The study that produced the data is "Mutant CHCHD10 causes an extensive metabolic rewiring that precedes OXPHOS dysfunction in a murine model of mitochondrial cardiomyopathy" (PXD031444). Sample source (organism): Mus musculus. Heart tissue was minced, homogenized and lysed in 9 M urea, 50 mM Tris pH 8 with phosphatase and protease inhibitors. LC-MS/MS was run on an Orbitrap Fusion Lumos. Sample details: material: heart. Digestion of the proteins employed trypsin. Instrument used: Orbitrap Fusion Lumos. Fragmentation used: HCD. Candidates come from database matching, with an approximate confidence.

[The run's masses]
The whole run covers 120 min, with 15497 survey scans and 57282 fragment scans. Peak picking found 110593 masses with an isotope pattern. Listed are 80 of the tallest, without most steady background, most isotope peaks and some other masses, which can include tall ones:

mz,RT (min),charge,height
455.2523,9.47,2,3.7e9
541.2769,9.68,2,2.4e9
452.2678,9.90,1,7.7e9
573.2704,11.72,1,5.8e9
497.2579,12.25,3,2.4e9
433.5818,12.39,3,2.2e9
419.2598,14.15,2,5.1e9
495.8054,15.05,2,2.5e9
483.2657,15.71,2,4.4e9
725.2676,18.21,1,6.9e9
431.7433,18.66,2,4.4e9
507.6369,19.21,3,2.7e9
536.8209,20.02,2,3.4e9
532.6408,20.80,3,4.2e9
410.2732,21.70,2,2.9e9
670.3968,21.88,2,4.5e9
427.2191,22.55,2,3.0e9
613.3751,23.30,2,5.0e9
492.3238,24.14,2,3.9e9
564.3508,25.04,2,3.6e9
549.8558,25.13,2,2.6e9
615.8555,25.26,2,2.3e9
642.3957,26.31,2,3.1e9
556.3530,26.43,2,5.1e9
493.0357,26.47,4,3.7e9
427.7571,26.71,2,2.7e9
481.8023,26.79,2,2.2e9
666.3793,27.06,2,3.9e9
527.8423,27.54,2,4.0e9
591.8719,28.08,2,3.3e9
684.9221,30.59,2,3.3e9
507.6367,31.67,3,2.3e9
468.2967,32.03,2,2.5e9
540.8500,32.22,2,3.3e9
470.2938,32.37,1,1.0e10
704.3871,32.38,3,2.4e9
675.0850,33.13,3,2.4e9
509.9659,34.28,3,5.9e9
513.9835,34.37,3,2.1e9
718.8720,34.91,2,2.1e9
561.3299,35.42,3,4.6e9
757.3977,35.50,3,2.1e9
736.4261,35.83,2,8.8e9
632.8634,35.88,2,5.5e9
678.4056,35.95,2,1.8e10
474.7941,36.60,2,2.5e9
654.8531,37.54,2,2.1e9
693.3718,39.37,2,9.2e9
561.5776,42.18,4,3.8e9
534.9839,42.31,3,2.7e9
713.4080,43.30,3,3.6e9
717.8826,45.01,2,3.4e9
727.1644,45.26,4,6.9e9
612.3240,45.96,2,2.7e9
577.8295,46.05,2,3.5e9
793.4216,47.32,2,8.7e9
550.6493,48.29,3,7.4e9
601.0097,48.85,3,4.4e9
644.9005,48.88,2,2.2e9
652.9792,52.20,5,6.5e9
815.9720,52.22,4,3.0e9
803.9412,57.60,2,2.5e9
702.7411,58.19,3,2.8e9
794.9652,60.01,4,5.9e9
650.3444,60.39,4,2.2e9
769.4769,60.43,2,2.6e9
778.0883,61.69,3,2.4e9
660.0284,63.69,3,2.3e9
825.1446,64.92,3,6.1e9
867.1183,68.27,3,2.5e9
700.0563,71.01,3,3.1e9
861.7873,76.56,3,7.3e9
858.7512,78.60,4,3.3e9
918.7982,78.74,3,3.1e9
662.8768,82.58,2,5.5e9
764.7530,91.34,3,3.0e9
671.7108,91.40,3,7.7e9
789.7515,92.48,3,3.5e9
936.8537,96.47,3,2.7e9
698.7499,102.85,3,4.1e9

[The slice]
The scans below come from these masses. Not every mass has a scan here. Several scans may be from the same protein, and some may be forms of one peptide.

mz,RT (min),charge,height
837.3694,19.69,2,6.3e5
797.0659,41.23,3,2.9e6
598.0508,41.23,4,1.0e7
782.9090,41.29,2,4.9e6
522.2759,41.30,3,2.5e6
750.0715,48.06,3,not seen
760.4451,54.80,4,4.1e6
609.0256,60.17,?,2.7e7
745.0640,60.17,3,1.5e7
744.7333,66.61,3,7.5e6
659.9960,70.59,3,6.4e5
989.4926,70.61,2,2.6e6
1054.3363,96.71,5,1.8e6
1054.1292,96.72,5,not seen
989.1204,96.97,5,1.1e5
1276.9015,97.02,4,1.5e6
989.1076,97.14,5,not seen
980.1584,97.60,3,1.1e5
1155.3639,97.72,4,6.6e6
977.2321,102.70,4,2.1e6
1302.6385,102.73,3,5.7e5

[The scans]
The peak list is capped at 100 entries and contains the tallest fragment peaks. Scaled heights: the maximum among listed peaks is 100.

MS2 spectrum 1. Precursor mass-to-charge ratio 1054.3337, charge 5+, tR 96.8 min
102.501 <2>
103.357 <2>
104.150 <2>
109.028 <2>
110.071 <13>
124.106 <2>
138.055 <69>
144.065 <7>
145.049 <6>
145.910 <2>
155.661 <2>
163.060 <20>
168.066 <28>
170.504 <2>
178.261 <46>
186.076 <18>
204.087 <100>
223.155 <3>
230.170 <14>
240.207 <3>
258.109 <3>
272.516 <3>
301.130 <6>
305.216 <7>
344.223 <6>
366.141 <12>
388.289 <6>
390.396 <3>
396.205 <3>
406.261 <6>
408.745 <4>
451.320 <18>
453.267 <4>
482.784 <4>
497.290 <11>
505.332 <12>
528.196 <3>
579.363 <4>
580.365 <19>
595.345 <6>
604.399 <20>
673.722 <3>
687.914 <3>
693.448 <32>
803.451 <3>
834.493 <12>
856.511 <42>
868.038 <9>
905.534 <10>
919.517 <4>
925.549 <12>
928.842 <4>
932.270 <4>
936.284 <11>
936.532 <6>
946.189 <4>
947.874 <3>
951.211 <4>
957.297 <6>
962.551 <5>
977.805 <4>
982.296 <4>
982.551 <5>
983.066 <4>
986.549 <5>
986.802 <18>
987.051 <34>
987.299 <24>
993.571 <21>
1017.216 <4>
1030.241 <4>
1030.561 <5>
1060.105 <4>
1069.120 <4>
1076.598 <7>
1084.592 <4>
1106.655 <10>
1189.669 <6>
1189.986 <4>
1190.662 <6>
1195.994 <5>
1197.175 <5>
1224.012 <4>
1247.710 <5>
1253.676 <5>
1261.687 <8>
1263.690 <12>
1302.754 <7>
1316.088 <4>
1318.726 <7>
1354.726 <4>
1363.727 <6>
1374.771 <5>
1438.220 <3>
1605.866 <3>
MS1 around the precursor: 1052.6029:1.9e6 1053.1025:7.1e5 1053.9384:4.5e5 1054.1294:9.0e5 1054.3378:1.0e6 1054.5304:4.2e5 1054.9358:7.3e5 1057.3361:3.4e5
Best hit: [+304.2071]-TVVTEAGNLLK[+304.2071]DNATQEEILHYLEK[+304.2071] with an N-glycan of about 1525 Da, composition not settled, taking the precursor as the M+2 isotope peak, 90%
From: Prosaposin (Psap, Q61207)
What each peak is:
451.320: y1
580.365: y2
693.448: y3
856.511: y4
993.571: y5
497.290: y5^2
1106.655: y6
1605.866: y10
803.451: y10^2
946.189: y19^3
406.261: b1
505.332: b2
604.399: b3
834.493: b5
905.534: b6
962.551: b7
1076.598: b8
1189.669: b9
1302.754: b10
868.038: b11^2
925.549: b12^2
1197.175: b17^2
1261.687: b18^2
1374.771: b20^2
1060.105: b15-17^2
138.055: oxonium HexNAc fragment
144.065: oxonium HexNAc fragment
168.066: oxonium HexNAc-2H2O
186.076: oxonium HexNAc-H2O
204.087: oxonium HexNAc
366.141: oxonium HexHexNAc
528.196: oxonium Hex2HexNAc
986.802: Y1^4
1247.710: Y0^3
258.109: int QE
301.130: int HY
110.071: imm(H)
305.216: whole tag
987.051: Y1^4 13C
987.299: Y1^4 13C2

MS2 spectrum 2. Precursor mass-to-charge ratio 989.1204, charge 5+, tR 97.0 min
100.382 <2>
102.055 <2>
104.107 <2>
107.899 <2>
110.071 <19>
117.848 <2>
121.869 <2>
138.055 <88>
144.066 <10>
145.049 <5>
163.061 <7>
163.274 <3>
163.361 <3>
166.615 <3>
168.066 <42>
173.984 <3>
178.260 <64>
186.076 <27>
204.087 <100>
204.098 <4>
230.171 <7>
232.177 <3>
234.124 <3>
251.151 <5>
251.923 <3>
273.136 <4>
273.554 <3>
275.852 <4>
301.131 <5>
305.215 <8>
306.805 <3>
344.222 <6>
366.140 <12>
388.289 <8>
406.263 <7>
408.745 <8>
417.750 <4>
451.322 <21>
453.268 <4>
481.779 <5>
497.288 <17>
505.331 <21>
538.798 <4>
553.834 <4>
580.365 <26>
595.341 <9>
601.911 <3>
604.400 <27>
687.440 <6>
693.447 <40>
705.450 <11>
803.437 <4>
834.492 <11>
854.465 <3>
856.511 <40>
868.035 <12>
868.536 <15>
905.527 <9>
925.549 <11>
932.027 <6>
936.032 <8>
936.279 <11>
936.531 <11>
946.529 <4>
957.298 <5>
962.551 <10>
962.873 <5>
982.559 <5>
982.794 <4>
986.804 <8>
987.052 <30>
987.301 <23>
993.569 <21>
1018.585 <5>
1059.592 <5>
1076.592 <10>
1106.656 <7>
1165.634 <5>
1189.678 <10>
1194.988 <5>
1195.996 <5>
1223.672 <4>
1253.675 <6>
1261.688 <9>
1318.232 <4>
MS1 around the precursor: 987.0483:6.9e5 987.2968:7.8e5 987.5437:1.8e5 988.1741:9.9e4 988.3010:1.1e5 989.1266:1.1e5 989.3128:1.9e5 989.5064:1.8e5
Best hit: [+304.2071]-TVVTEAGNLLK[+304.2071]DNATQEEILHYLEK[+304.2071], glycosylated (about 1200 Da of glycan, composition uncertain), 90%
From: Prosaposin (Psap, Q61207)
What each peak is:
451.322: y1
580.365: y2
693.447: y3
856.511: y4
993.569: y5
497.288: y5^2
1106.656: y6
553.834: y6^2
406.263: b1
505.331: b2
604.400: b3
705.450: b4
834.492: b5
905.527: b6
962.551: b7
1076.592: b8
1189.678: b9
868.035: b11^2
925.549: b12^2
1261.688: b18^2
1318.232: b19^2
687.440: b4-18
138.055: oxonium HexNAc fragment
144.066: oxonium HexNAc fragment
168.066: oxonium HexNAc-2H2O
186.076: oxonium HexNAc-H2O
204.087: oxonium HexNAc
366.140: oxonium HexHexNAc
936.032: Y0^4
986.804: Y1^4
251.151: int LH
273.136: int HY-28
301.131: int HY
102.055: imm(E)
110.071: imm(H)
305.215: whole tag
868.536: b11^2 13C
936.279: Y0^4 13C
936.531: Y0^4 13C2
987.052: Y1^4 13C
987.301: Y1^4 13C2

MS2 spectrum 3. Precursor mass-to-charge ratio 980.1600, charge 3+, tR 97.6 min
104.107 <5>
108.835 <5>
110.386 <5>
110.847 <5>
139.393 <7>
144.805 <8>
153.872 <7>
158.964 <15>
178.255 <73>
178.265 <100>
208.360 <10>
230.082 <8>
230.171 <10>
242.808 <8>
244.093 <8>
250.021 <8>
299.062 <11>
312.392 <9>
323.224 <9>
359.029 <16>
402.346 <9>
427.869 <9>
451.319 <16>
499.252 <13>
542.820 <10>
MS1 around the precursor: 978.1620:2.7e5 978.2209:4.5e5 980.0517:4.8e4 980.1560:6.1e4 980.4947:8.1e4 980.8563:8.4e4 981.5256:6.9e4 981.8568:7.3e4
Best hit: no reliable match

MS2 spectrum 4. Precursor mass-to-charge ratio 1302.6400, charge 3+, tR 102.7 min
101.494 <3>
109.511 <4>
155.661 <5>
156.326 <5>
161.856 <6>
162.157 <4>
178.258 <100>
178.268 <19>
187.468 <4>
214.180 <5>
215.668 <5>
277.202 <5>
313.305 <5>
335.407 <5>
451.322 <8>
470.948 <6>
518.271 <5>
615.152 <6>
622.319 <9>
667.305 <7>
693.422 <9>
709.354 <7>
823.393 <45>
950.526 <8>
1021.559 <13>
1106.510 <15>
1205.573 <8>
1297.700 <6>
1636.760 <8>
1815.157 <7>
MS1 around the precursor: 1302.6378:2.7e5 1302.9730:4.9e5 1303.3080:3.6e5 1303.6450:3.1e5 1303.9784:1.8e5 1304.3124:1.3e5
Best hit: [+304.2071]-GEMSNPGEVC[+57.0215]SALNLC[+57.0215]QSLQEYLAEQNQK[+304.2071], 90%
From: Prosaposin (Psap, Q61207)
What each peak is:
451.322: y1
693.422: y3
950.526: y5
1021.559: y6
1297.700: y8
622.319: b3
709.354: b4
823.393: b5
1106.510: b8
1205.573: b9
1636.760: b13

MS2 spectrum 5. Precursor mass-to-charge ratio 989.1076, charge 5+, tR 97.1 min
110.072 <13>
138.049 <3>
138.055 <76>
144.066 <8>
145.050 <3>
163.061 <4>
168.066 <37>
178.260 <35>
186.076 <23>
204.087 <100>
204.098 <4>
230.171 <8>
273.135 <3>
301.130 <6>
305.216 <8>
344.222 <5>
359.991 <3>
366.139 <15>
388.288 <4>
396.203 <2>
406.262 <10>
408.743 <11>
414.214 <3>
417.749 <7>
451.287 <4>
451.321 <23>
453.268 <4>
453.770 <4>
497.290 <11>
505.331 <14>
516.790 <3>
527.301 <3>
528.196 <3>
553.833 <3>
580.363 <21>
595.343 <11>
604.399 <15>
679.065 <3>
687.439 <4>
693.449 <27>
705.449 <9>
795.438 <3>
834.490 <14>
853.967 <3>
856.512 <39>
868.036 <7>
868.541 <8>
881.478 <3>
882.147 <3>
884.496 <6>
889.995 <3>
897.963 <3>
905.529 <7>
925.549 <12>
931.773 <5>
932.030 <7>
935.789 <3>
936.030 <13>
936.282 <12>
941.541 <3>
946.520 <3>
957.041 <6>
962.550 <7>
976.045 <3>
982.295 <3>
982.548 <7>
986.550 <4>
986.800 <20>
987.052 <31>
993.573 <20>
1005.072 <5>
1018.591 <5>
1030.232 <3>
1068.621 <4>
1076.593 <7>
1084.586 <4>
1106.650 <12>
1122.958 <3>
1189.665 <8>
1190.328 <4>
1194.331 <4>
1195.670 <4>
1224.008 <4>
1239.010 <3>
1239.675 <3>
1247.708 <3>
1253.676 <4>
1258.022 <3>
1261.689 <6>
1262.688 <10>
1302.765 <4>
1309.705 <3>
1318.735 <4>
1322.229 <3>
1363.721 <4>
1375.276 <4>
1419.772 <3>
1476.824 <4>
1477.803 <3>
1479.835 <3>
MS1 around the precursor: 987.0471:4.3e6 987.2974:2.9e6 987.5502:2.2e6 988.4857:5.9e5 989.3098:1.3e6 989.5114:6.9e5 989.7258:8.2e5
Best hit: [+304.2071]-TVVTEAGNLLK[+304.2071]DNATQEEILHYLEK[+304.2071] plus an N-glycan near 1200 Da; its composition is open, 90%
From: Prosaposin (Psap, Q61207)
What each peak is:
451.321: y1
580.363: y2
693.449: y3
856.512: y4
993.573: y5
497.290: y5^2
1106.650: y6
553.833: y6^2
853.967: y11^2
406.262: b1
505.331: b2
604.399: b3
705.449: b4
834.490: b5
905.529: b6
962.550: b7
1076.593: b8
1189.665: b9
1302.765: b10
868.036: b11^2
925.549: b12^2
1068.621: b15^2
1261.689: b18^2
687.439: b4-18
1309.705: b19-17^2
138.055: oxonium HexNAc fragment
144.066: oxonium HexNAc fragment
168.066: oxonium HexNAc-2H2O
186.076: oxonium HexNAc-H2O
204.087: oxonium HexNAc
366.139: oxonium HexHexNAc
528.196: oxonium Hex2HexNAc
936.030: Y0^4
986.800: Y1^4
1247.708: Y0^3
273.135: int HY-28
301.130: int HY
414.214: int LHY
527.301: int ILHY
110.072: imm(H)
305.216: whole tag
868.541: b11^2 13C
936.282: Y0^4 13C
987.052: Y1^4 13C

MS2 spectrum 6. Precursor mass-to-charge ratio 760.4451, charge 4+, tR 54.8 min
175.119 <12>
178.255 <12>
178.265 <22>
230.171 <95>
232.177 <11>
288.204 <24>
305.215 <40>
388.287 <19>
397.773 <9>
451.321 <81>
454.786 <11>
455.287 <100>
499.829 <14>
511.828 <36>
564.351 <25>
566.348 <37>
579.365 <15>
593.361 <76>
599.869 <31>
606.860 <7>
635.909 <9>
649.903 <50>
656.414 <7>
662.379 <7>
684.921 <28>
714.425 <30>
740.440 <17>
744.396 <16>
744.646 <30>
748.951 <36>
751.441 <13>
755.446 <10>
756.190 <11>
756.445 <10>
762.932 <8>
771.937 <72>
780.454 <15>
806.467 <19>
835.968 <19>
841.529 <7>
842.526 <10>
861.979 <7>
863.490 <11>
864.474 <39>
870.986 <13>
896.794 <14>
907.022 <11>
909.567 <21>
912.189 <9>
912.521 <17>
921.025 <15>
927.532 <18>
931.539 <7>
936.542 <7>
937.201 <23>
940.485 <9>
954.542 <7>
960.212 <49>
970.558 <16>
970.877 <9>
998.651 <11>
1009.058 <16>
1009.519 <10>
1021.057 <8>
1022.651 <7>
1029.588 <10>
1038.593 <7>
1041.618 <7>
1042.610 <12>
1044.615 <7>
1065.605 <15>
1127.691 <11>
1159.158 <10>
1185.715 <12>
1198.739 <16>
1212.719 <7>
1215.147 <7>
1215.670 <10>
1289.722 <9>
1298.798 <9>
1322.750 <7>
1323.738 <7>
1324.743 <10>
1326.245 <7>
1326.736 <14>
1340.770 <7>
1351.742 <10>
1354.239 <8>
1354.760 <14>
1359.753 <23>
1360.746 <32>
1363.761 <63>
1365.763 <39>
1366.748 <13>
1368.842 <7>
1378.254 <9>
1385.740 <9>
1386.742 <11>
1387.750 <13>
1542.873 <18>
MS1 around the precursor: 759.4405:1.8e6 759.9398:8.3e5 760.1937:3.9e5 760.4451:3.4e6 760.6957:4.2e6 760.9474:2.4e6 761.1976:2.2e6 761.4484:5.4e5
Best hit: [+304.2071]-GK[+304.2071]DLYLEDQGLAEK[+304.2071]DK[+304.2071], 99%
From: Microtubule-associated protein 1A (Map1a, Q9QYR6)
What each peak is:
451.321: y1
566.348: y2
998.651: y3
499.829: y3^2
1127.691: y4
564.351: y4^2
1198.739: y5
599.869: y5^2
656.414: y6^2
1368.842: y7
684.921: y7^2
748.951: y8^2
806.467: y9^2
870.986: y10^2
927.532: y11^2
1009.058: y12^2
1065.605: y13^2
397.773: b2^2
909.567: b3
455.287: b3^2
1022.651: b4
511.828: b4^2
1185.715: b5
593.361: b5^2
1298.798: b6
649.903: b6^2
714.425: b7^2
1542.873: b8
771.937: b8^2
835.968: b9^2
864.474: b10^2
921.025: b11^2
1021.057: b13^2
863.490: b15^3
740.440: y8-17^2
861.979: y10-18^2
762.932: b8-18^2
756.190: precursor-17^4
305.215: whole tag
756.445: precursor-17^4 13C

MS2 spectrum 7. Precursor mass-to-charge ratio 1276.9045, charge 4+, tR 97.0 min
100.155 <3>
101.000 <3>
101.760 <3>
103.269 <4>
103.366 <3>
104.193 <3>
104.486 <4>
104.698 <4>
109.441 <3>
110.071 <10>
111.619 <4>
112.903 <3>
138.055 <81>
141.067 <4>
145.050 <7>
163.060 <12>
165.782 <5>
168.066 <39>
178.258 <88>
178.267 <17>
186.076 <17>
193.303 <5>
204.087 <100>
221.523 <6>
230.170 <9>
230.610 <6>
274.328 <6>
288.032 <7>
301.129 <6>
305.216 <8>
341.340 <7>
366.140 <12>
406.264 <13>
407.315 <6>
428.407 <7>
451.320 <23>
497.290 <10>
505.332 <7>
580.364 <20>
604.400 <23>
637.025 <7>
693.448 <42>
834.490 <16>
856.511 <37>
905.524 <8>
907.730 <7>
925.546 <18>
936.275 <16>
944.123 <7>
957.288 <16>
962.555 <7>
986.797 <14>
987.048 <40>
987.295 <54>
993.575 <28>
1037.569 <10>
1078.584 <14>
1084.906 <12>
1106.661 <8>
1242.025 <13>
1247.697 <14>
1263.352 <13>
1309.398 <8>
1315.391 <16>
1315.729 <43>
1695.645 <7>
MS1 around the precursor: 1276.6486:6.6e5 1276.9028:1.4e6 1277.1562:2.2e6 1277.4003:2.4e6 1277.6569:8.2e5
Best hit: [+304.2071]-TVVTEAGNLLK[+304.2071]DNATQEEILHYLEK[+304.2071] with an N-glycan of about 1363 Da, composition not settled, taking the precursor as the M+1 isotope peak, 90%
From: Prosaposin (Psap, Q61207)
What each peak is:
451.320: y1
580.364: y2
693.448: y3
856.511: y4
993.575: y5
497.290: y5^2
1106.661: y6
406.264: b1
505.332: b2
604.400: b3
834.490: b5
905.524: b6
962.555: b7
925.546: b12^2
138.055: oxonium HexNAc fragment
168.066: oxonium HexNAc-2H2O
186.076: oxonium HexNAc-H2O
204.087: oxonium HexNAc
366.140: oxonium HexHexNAc
986.797: Y1^4
1037.569: Y2^4
1247.697: Y0^3
1315.391: Y1^3
301.129: int HY
110.071: imm(H)
305.216: whole tag
987.048: Y1^4 13C
987.295: Y1^4 13C2
1315.729: Y1^3 13C

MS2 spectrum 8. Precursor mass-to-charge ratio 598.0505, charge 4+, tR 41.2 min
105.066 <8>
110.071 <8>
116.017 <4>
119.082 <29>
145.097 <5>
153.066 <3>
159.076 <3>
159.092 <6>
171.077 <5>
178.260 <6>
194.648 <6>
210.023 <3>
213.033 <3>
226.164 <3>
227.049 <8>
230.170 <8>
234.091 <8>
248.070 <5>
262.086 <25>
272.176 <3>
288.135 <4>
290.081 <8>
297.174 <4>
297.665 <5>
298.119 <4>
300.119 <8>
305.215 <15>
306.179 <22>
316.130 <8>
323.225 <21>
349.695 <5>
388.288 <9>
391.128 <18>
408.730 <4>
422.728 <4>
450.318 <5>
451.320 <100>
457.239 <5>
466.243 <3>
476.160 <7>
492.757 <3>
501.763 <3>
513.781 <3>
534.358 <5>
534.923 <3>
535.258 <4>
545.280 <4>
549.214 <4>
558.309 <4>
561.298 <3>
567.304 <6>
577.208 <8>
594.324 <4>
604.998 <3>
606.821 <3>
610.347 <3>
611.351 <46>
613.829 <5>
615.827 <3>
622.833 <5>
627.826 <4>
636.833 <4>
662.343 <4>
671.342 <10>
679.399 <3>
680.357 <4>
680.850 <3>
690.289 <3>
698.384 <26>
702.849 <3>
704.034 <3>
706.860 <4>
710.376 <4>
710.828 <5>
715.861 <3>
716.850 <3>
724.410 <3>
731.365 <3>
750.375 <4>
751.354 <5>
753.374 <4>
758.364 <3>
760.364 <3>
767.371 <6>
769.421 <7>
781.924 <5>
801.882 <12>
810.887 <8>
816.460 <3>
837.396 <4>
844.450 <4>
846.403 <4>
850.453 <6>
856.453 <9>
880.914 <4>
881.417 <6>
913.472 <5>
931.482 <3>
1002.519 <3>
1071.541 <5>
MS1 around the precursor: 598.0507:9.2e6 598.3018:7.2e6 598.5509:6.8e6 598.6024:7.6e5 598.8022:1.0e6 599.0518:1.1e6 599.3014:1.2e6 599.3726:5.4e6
Best hit: [+304.2071]-TC[+57.0215]EWIHDSSLSASC[+57.0215]K[+304.2071], 99%
From: Prosaposin (Psap, Q61207)
What each peak is:
451.320: y1
226.164: y1^2
611.351: y2
306.179: y2^2
698.384: y3
349.695: y3^2
769.421: y4
856.453: y5
881.417: b4
710.828: b9^2
767.371: b10^2
810.887: b11^2
846.403: b12^2
594.324: y2-17
297.665: y2-17^2
758.364: b10-18^2
801.882: b11-18^2
837.396: b12-18^2
880.914: b13-18^2
159.076: int SA
248.070: int SC[+57.0215]
262.086: int C[+57.0215]E-28
288.135: int EW-28
290.081: int C[+57.0215]E
298.119: int EW-18
316.130: int EW
476.160: int C[+57.0215]EW
110.071: imm(H)
159.092: imm(W)
305.215: whole tag

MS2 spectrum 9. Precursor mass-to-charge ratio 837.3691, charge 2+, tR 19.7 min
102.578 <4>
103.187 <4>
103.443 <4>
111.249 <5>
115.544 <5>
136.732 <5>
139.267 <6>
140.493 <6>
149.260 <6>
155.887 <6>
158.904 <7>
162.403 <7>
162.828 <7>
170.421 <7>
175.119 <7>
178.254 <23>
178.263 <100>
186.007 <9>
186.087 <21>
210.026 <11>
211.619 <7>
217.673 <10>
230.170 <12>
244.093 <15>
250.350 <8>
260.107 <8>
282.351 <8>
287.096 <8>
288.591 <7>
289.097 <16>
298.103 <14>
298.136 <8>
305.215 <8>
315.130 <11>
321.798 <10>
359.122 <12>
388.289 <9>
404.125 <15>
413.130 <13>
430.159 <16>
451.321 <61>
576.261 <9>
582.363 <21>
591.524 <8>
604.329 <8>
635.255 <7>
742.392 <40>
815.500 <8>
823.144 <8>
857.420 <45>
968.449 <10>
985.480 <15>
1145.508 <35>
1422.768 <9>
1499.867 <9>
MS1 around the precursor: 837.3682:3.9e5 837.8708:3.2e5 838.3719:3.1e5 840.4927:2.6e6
Best hit: ANEDVC[+57.0215]QDC[+57.0215]MK[+304.2071], 99%
From: Prosaposin (Psap, Q61207)
What each peak is:
451.321: y1
582.363: y2
742.392: y3
857.420: y4
985.480: y5
1145.508: y6
186.087: b2
315.130: b3
430.159: b4
968.449: y5-17
298.103: b3-17
413.130: b4-17
359.122: int NED
404.125: int C[+57.0215]QD
305.215: whole tag

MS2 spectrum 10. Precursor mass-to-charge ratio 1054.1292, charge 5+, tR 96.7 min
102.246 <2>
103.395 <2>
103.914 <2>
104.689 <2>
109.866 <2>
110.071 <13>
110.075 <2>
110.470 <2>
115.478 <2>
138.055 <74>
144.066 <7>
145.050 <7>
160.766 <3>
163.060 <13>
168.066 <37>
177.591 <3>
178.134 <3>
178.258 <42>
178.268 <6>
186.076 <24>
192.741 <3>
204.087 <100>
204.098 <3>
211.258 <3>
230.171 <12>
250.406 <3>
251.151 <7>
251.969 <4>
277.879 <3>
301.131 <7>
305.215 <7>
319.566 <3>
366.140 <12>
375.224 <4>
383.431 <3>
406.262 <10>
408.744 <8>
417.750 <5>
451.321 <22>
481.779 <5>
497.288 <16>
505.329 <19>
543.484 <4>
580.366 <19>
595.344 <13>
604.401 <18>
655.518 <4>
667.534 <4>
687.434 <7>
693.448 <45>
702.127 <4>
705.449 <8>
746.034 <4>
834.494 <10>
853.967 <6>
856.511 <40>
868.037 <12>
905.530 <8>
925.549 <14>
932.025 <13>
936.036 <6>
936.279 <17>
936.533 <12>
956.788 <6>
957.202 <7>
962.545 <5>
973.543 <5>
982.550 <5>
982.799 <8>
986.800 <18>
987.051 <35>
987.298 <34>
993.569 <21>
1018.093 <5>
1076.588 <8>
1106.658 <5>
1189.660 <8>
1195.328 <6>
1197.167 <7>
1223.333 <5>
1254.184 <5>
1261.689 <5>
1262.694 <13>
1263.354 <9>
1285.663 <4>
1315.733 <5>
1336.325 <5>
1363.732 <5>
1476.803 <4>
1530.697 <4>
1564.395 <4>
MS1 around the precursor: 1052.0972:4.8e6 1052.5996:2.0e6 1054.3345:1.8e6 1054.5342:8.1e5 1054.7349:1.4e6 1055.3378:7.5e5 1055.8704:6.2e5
Best hit: [+304.2071]-TVVTEAGNLLK[+304.2071]DNATQEEILHYLEK[+304.2071] plus an N-glycan near 1525 Da; its composition is open, taking the precursor as the M+1 isotope peak, 90%
From: Prosaposin (Psap, Q61207)
What each peak is:
451.321: y1
580.366: y2
693.448: y3
856.511: y4
993.569: y5
497.288: y5^2
1106.658: y6
853.967: y11^2
406.262: b1
505.329: b2
604.401: b3
705.449: b4
834.494: b5
905.530: b6
962.545: b7
1076.588: b8
1189.660: b9
868.037: b11^2
925.549: b12^2
1018.093: b14^2
1197.167: b17^2
1261.689: b18^2
687.434: b4-18
138.055: oxonium HexNAc fragment
144.066: oxonium HexNAc fragment
168.066: oxonium HexNAc-2H2O
186.076: oxonium HexNAc-H2O
204.087: oxonium HexNAc
366.140: oxonium HexHexNAc
936.036: Y0^4
986.800: Y1^4
251.151: int LH
301.131: int HY
110.071: imm(H)
305.215: whole tag
936.279: Y0^4 13C
936.533: Y0^4 13C2
987.051: Y1^4 13C
987.298: Y1^4 13C2

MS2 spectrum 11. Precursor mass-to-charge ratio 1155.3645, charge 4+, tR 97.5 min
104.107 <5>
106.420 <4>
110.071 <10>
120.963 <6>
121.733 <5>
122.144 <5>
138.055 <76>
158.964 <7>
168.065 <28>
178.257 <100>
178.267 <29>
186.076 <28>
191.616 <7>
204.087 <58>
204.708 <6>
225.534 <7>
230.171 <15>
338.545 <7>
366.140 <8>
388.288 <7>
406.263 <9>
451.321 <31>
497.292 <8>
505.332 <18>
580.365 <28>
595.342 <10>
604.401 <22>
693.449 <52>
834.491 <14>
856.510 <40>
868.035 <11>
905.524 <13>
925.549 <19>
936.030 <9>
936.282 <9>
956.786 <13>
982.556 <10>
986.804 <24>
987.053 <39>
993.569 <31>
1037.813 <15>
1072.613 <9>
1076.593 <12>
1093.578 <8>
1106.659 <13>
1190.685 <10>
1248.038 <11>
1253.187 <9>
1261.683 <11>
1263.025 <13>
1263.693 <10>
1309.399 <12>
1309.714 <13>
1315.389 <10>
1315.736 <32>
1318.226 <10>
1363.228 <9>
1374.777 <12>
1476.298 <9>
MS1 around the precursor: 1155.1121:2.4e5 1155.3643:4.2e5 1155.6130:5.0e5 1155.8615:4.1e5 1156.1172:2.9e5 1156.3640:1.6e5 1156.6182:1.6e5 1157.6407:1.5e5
Best hit: [+304.2071]-TVVTEAGNLLK[+304.2071]DNATQEEILHYLEK[+304.2071], glycosylated (about 876 Da of glycan, composition uncertain), taking the precursor as the M+1 isotope peak, 90%
From: Prosaposin (Psap, Q61207)
What each peak is:
451.321: y1
580.365: y2
693.449: y3
856.510: y4
993.569: y5
497.292: y5^2
1106.659: y6
406.263: b1
505.332: b2
604.401: b3
834.491: b5
905.524: b6
1076.593: b8
868.035: b11^2
925.549: b12^2
1261.683: b18^2
1318.226: b19^2
1374.777: b20^2
1309.714: b19-17^2
138.055: oxonium HexNAc fragment
168.065: oxonium HexNAc-2H2O
186.076: oxonium HexNAc-H2O
204.087: oxonium HexNAc
366.140: oxonium HexHexNAc
936.030: Y0^4
986.804: Y1^4
1315.389: Y1^3
110.071: imm(H)
936.282: Y0^4 13C
987.053: Y1^4 13C

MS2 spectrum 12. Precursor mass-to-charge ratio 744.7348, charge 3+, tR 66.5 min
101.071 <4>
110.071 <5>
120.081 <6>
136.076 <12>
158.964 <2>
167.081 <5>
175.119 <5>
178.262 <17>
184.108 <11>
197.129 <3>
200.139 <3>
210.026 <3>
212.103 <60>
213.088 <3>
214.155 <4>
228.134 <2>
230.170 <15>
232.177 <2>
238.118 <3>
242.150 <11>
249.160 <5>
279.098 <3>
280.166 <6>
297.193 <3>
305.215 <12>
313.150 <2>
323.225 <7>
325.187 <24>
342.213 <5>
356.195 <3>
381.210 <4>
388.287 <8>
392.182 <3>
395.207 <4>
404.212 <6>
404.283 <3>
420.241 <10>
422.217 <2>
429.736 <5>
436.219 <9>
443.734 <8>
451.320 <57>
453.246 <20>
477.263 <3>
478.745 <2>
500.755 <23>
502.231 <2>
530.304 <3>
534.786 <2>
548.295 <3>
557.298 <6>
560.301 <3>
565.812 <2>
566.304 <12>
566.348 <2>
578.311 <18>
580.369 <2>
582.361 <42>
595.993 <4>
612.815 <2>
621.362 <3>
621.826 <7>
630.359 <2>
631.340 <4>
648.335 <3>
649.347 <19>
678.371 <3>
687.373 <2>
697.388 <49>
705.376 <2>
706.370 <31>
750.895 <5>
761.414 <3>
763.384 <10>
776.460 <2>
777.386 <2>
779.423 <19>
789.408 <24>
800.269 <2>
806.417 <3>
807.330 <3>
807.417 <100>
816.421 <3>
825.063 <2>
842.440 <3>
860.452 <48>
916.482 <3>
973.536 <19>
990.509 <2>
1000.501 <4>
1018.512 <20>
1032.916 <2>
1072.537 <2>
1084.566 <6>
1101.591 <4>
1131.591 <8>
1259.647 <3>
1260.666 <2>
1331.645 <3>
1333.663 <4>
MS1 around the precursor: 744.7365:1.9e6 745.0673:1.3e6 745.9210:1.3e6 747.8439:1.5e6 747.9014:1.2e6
Best hit: [+304.2071]-DGTAGTPNLQLYDMK[+304.2071], 99%
From: Eukaryotic translation initiation factor 2A (Eif2a, Q8BJW6)
What each peak is:
451.320: y1
582.361: y2
697.388: y3
860.452: y4
973.536: y5
1101.591: y6
420.241: b1
477.263: b2
578.311: b3
649.347: b4
706.370: b5
807.417: b6
1018.512: b8
1131.591: b9
1259.647: b10
842.440: y4-18
422.217: y4-17^2
1084.566: y6-17
560.301: b3-18
631.340: b4-18
789.408: b6-18
1000.501: b8-18
678.371: a5
779.423: a6
184.108: int PN-28
200.139: int NL-28
212.103: int PN
214.155: int LQ-28
228.134: int NL
242.150: int LQ
279.098: int YD
313.150: int TPN
325.187: int PNL
356.195: int NLQ
392.182: int LYD
453.246: int PNLQ
101.071: imm(Q)
136.076: imm(Y)
305.215: whole tag

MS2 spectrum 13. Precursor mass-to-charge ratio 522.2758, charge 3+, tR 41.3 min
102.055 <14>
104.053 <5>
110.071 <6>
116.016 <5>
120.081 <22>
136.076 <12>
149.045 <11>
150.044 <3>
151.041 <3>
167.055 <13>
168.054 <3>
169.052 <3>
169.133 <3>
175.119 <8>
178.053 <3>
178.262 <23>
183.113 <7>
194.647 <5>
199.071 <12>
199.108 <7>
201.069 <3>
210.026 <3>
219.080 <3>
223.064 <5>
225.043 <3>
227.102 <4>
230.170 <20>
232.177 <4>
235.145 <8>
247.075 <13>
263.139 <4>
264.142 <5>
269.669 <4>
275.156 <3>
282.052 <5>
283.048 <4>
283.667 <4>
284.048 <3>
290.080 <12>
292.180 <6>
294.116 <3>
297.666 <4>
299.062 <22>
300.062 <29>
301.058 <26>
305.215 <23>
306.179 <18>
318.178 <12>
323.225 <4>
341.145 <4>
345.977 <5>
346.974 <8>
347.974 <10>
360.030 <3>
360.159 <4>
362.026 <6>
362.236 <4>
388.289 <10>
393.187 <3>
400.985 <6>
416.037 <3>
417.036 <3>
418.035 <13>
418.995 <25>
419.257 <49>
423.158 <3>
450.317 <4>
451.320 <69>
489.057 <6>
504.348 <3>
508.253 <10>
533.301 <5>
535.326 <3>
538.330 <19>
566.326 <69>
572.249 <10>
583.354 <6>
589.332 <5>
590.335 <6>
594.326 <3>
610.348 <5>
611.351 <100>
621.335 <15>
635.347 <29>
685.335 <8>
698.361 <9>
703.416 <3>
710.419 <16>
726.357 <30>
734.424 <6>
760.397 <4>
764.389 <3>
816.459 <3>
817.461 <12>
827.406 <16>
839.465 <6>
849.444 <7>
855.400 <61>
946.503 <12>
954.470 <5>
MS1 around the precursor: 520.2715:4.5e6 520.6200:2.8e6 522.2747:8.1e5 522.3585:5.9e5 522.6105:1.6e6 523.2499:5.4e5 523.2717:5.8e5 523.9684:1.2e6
Best hit: [+304.2071]-GGFC[+57.0215]EVC[+57.0215]K[+304.2071], 99%
From: Prosaposin (Psap, Q61207)
What each peak is:
451.320: y1
611.351: y2
306.179: y2^2
710.419: y3
839.465: y4
362.236: b1
419.257: b2
566.326: b3
726.357: b4
855.400: b5
954.470: b6
594.326: y2-17
297.666: y2-17^2
538.330: a3
698.361: a4
827.406: a5
290.080: int C[+57.0215]E
102.055: imm(E)
120.081: imm(F)
305.215: whole tag

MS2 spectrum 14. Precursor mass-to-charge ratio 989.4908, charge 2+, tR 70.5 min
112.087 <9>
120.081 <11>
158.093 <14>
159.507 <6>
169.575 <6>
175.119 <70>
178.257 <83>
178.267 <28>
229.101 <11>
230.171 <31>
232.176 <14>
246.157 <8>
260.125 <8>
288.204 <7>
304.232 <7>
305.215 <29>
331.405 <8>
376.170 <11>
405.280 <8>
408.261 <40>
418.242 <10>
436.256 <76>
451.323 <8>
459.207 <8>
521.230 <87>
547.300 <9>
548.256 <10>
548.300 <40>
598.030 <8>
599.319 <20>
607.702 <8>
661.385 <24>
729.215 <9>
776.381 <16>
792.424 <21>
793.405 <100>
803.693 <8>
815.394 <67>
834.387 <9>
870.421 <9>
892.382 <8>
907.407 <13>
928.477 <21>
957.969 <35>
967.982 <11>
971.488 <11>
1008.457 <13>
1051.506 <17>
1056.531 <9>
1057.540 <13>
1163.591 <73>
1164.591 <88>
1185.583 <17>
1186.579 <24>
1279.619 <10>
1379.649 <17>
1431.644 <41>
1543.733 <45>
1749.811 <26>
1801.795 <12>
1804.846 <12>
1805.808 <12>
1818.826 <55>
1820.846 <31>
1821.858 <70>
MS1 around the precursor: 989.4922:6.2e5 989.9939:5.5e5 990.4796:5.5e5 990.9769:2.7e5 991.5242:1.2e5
Best hit: [+304.2071]-MYTDIQEPMFTAAR, 99%
From: Ubiquilin-4 (Ubqln4, Q99NB8)
What each peak is:
175.119: y1
246.157: y2
418.242: y4
793.405: y7
1163.591: y10
436.256: b1
599.319: b2
815.394: b4
928.477: b5
1056.531: b6
1185.583: b7
158.093: y1-17
547.300: y5-18
776.381: y7-17
408.261: a1
376.170: int PMF
548.256: int PMFTA
112.087: imm(R-17)
120.081: imm(F)
305.215: whole tag
1164.591: y10 13C
1186.579: b7 13C

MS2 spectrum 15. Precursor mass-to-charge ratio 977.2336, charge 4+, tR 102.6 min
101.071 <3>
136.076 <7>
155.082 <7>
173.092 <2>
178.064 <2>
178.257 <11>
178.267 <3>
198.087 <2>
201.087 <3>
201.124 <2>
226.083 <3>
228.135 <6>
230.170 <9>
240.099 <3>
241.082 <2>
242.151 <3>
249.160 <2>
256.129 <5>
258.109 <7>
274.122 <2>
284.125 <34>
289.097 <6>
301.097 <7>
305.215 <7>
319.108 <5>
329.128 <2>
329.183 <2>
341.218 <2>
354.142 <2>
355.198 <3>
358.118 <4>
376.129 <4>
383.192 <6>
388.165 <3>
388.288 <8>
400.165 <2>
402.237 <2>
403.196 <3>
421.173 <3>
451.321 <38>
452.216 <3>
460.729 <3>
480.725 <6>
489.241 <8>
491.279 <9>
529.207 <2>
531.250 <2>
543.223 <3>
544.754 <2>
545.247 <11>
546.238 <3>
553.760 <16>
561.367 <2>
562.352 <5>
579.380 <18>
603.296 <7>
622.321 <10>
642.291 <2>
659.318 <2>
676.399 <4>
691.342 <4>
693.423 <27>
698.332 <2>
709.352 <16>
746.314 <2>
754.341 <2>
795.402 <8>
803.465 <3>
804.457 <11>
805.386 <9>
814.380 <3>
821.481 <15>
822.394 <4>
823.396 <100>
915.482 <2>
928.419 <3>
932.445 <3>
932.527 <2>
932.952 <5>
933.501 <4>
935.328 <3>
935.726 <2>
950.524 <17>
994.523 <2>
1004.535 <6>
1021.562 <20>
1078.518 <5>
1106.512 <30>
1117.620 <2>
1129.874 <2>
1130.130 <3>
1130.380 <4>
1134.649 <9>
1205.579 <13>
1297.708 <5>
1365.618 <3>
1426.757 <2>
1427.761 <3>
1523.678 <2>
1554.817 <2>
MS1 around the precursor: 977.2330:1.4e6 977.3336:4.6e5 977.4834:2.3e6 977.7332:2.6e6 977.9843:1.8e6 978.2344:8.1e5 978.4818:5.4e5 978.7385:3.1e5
The same neutral mass as scan 4, in a different charge state and at about the same time. Recurring here: scan 4's b5, b8, b9, y1, y3, y5, y6 and y8.
Best hit: [+304.2071]-GEMSNPGEVC[+57.0215]SALNLC[+57.0215]QSLQEYLAEQNQK[+304.2071], 99%
From: Prosaposin (Psap, Q61207)
What each peak is:
451.321: y1
579.380: y2
693.423: y3
821.481: y4
950.524: y5
1021.562: y6
1134.649: y7
1297.708: y8
1426.757: y9
1554.817: y10
491.279: b2
622.321: b3
709.352: b4
823.396: b5
1106.512: b8
1205.579: b9
1365.618: b10
1523.678: b12
561.367: y2-18
562.352: y2-17
676.399: y3-17
804.457: y4-17
933.501: y5-17
1004.535: y6-17
1117.620: y7-17
691.342: b4-18
805.386: b5-18
795.402: a5
1078.518: a8
155.082: int PG
173.092: int AE-28
201.087: int AE
201.124: int SL
228.135: int LN
240.099: int QE-18
242.151: int LQ
258.109: int QE
274.122: int LC[+57.0215]
284.125: int PGE
289.097: int C[+57.0215]Q
301.097: int C[+57.0215]SA-18
319.108: int C[+57.0215]SA
329.183: int QSL
341.218: int LNL
358.118: int C[+57.0215]QS-18
376.129: int C[+57.0215]QS
383.192: int PGEV
388.165: int NLC[+57.0215]
421.173: int QEY
543.223: int PGEVC[+57.0215]
101.071: imm(Q)
136.076: imm(Y)
305.215: whole tag
1427.761: y9 13C

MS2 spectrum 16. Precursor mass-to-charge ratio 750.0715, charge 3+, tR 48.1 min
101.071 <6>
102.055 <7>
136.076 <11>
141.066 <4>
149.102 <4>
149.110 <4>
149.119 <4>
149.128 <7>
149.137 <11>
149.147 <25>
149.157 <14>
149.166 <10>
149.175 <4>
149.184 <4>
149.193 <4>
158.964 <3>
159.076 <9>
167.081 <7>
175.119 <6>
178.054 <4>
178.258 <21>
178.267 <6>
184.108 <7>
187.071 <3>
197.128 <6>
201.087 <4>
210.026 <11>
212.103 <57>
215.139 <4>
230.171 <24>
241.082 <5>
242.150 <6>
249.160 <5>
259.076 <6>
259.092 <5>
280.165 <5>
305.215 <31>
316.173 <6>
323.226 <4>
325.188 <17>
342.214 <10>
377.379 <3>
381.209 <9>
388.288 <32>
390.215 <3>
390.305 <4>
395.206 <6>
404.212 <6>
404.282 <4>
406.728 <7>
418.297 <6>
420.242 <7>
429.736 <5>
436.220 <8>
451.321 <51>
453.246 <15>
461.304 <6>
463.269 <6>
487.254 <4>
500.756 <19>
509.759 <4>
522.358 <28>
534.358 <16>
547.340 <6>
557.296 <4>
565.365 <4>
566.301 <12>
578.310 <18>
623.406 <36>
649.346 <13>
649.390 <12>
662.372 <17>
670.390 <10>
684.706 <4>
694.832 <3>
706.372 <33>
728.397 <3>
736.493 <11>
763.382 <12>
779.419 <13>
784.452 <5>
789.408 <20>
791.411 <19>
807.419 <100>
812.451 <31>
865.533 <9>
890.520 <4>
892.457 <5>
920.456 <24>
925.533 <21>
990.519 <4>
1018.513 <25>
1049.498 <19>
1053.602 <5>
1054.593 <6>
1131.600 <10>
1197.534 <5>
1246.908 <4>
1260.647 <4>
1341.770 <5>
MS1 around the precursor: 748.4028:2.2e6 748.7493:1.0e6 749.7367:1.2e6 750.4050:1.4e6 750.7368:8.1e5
Compared with scan 12, this peptide measures about 16.01 Da heavier. Recurring here: scan 12's b1, b3, b4, b5, b6, b8, b9 and y1.
Best hit: [+304.2071]-DGTAGTPNLQLYDM[+15.9949]K[+304.2071], 90%
From: Eukaryotic translation initiation factor 2A (Eif2a, Q8BJW6)
What each peak is:
451.321: y1
420.242: b1
578.310: b3
649.346: b4
706.372: b5
807.419: b6
1018.513: b8
1131.600: b9
534.358: y2-64
812.451: y4-64
925.533: y5-64
791.411: y11-18^2
789.408: b6-18
779.419: a6
990.519: a8
325.188: int PNL
453.246: int PNLQ
101.071: imm(Q)
136.076: imm(Y)
305.215: whole tag

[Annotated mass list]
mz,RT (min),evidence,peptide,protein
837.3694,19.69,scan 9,ANEDVC[+57.0215]QDC[+57.0215]MK[+304.2071],Psap
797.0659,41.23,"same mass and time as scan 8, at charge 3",[+304.2071]-TC[+57.0215]EWIHDSSLSASC[+57.0215]K[+304.2071],Psap
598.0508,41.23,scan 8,[+304.2071]-TC[+57.0215]EWIHDSSLSASC[+57.0215]K[+304.2071],Psap
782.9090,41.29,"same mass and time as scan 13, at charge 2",[+304.2071]-GGFC[+57.0215]EVC[+57.0215]K[+304.2071],Psap
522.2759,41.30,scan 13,[+304.2071]-GGFC[+57.0215]EVC[+57.0215]K[+304.2071],Psap
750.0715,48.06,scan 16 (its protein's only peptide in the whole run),[+304.2071]-DGTAGTPNLQLYDM[+15.9949]K[+304.2071],Eif2a (rests on one peptide)
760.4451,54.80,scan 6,[+304.2071]-GK[+304.2071]DLYLEDQGLAEK[+304.2071]DK[+304.2071],Map1a
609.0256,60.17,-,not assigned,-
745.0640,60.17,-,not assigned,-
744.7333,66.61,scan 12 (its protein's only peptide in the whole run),[+304.2071]-DGTAGTPNLQLYDMK[+304.2071],Eif2a (rests on one peptide)
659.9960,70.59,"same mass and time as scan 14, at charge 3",[+304.2071]-MYTDIQEPMFTAAR,Ubqln4
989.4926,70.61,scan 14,[+304.2071]-MYTDIQEPMFTAAR,Ubqln4
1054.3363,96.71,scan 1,"[+304.2071]-TVVTEAGNLLK[+304.2071]DNATQEEILHYLEK[+304.2071] carrying about 1525 Da of N-glycan of unsettled composition, taking the precursor as the M+2 isotope peak",Psap
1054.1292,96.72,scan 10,"[+304.2071]-TVVTEAGNLLK[+304.2071]DNATQEEILHYLEK[+304.2071], glycosylated (about 1525 Da of glycan, composition uncertain), taking the precursor as the M+1 isotope peak",Psap
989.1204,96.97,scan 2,[+304.2071]-TVVTEAGNLLK[+304.2071]DNATQEEILHYLEK[+304.2071] plus an N-glycan near 1200 Da; its composition is open,Psap
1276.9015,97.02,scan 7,"[+304.2071]-TVVTEAGNLLK[+304.2071]DNATQEEILHYLEK[+304.2071], glycosylated (about 1363 Da of glycan, composition uncertain), taking the precursor as the M+1 isotope peak",Psap
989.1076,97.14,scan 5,"[+304.2071]-TVVTEAGNLLK[+304.2071]DNATQEEILHYLEK[+304.2071] with an N-glycan of about 1200 Da, composition not settled",Psap
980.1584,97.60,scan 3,not assigned,-
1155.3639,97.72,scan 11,"[+304.2071]-TVVTEAGNLLK[+304.2071]DNATQEEILHYLEK[+304.2071], glycosylated (about 876 Da of glycan, composition uncertain), taking the precursor as the M+1 isotope peak",Psap
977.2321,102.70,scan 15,[+304.2071]-GEMSNPGEVC[+57.0215]SALNLC[+57.0215]QSLQEYLAEQNQK[+304.2071],Psap
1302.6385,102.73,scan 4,[+304.2071]-GEMSNPGEVC[+57.0215]SALNLC[+57.0215]QSLQEYLAEQNQK[+304.2071],Psap

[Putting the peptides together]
- Scans 1, 2, 4, 5, 7, 8, 9, 10, 11, 13 and 15: 5 peptides of Prosaposin (Psap, Q61207). These scans cover residues 68-107, 123-151, 192-202 and 439-446 of its 557 residues.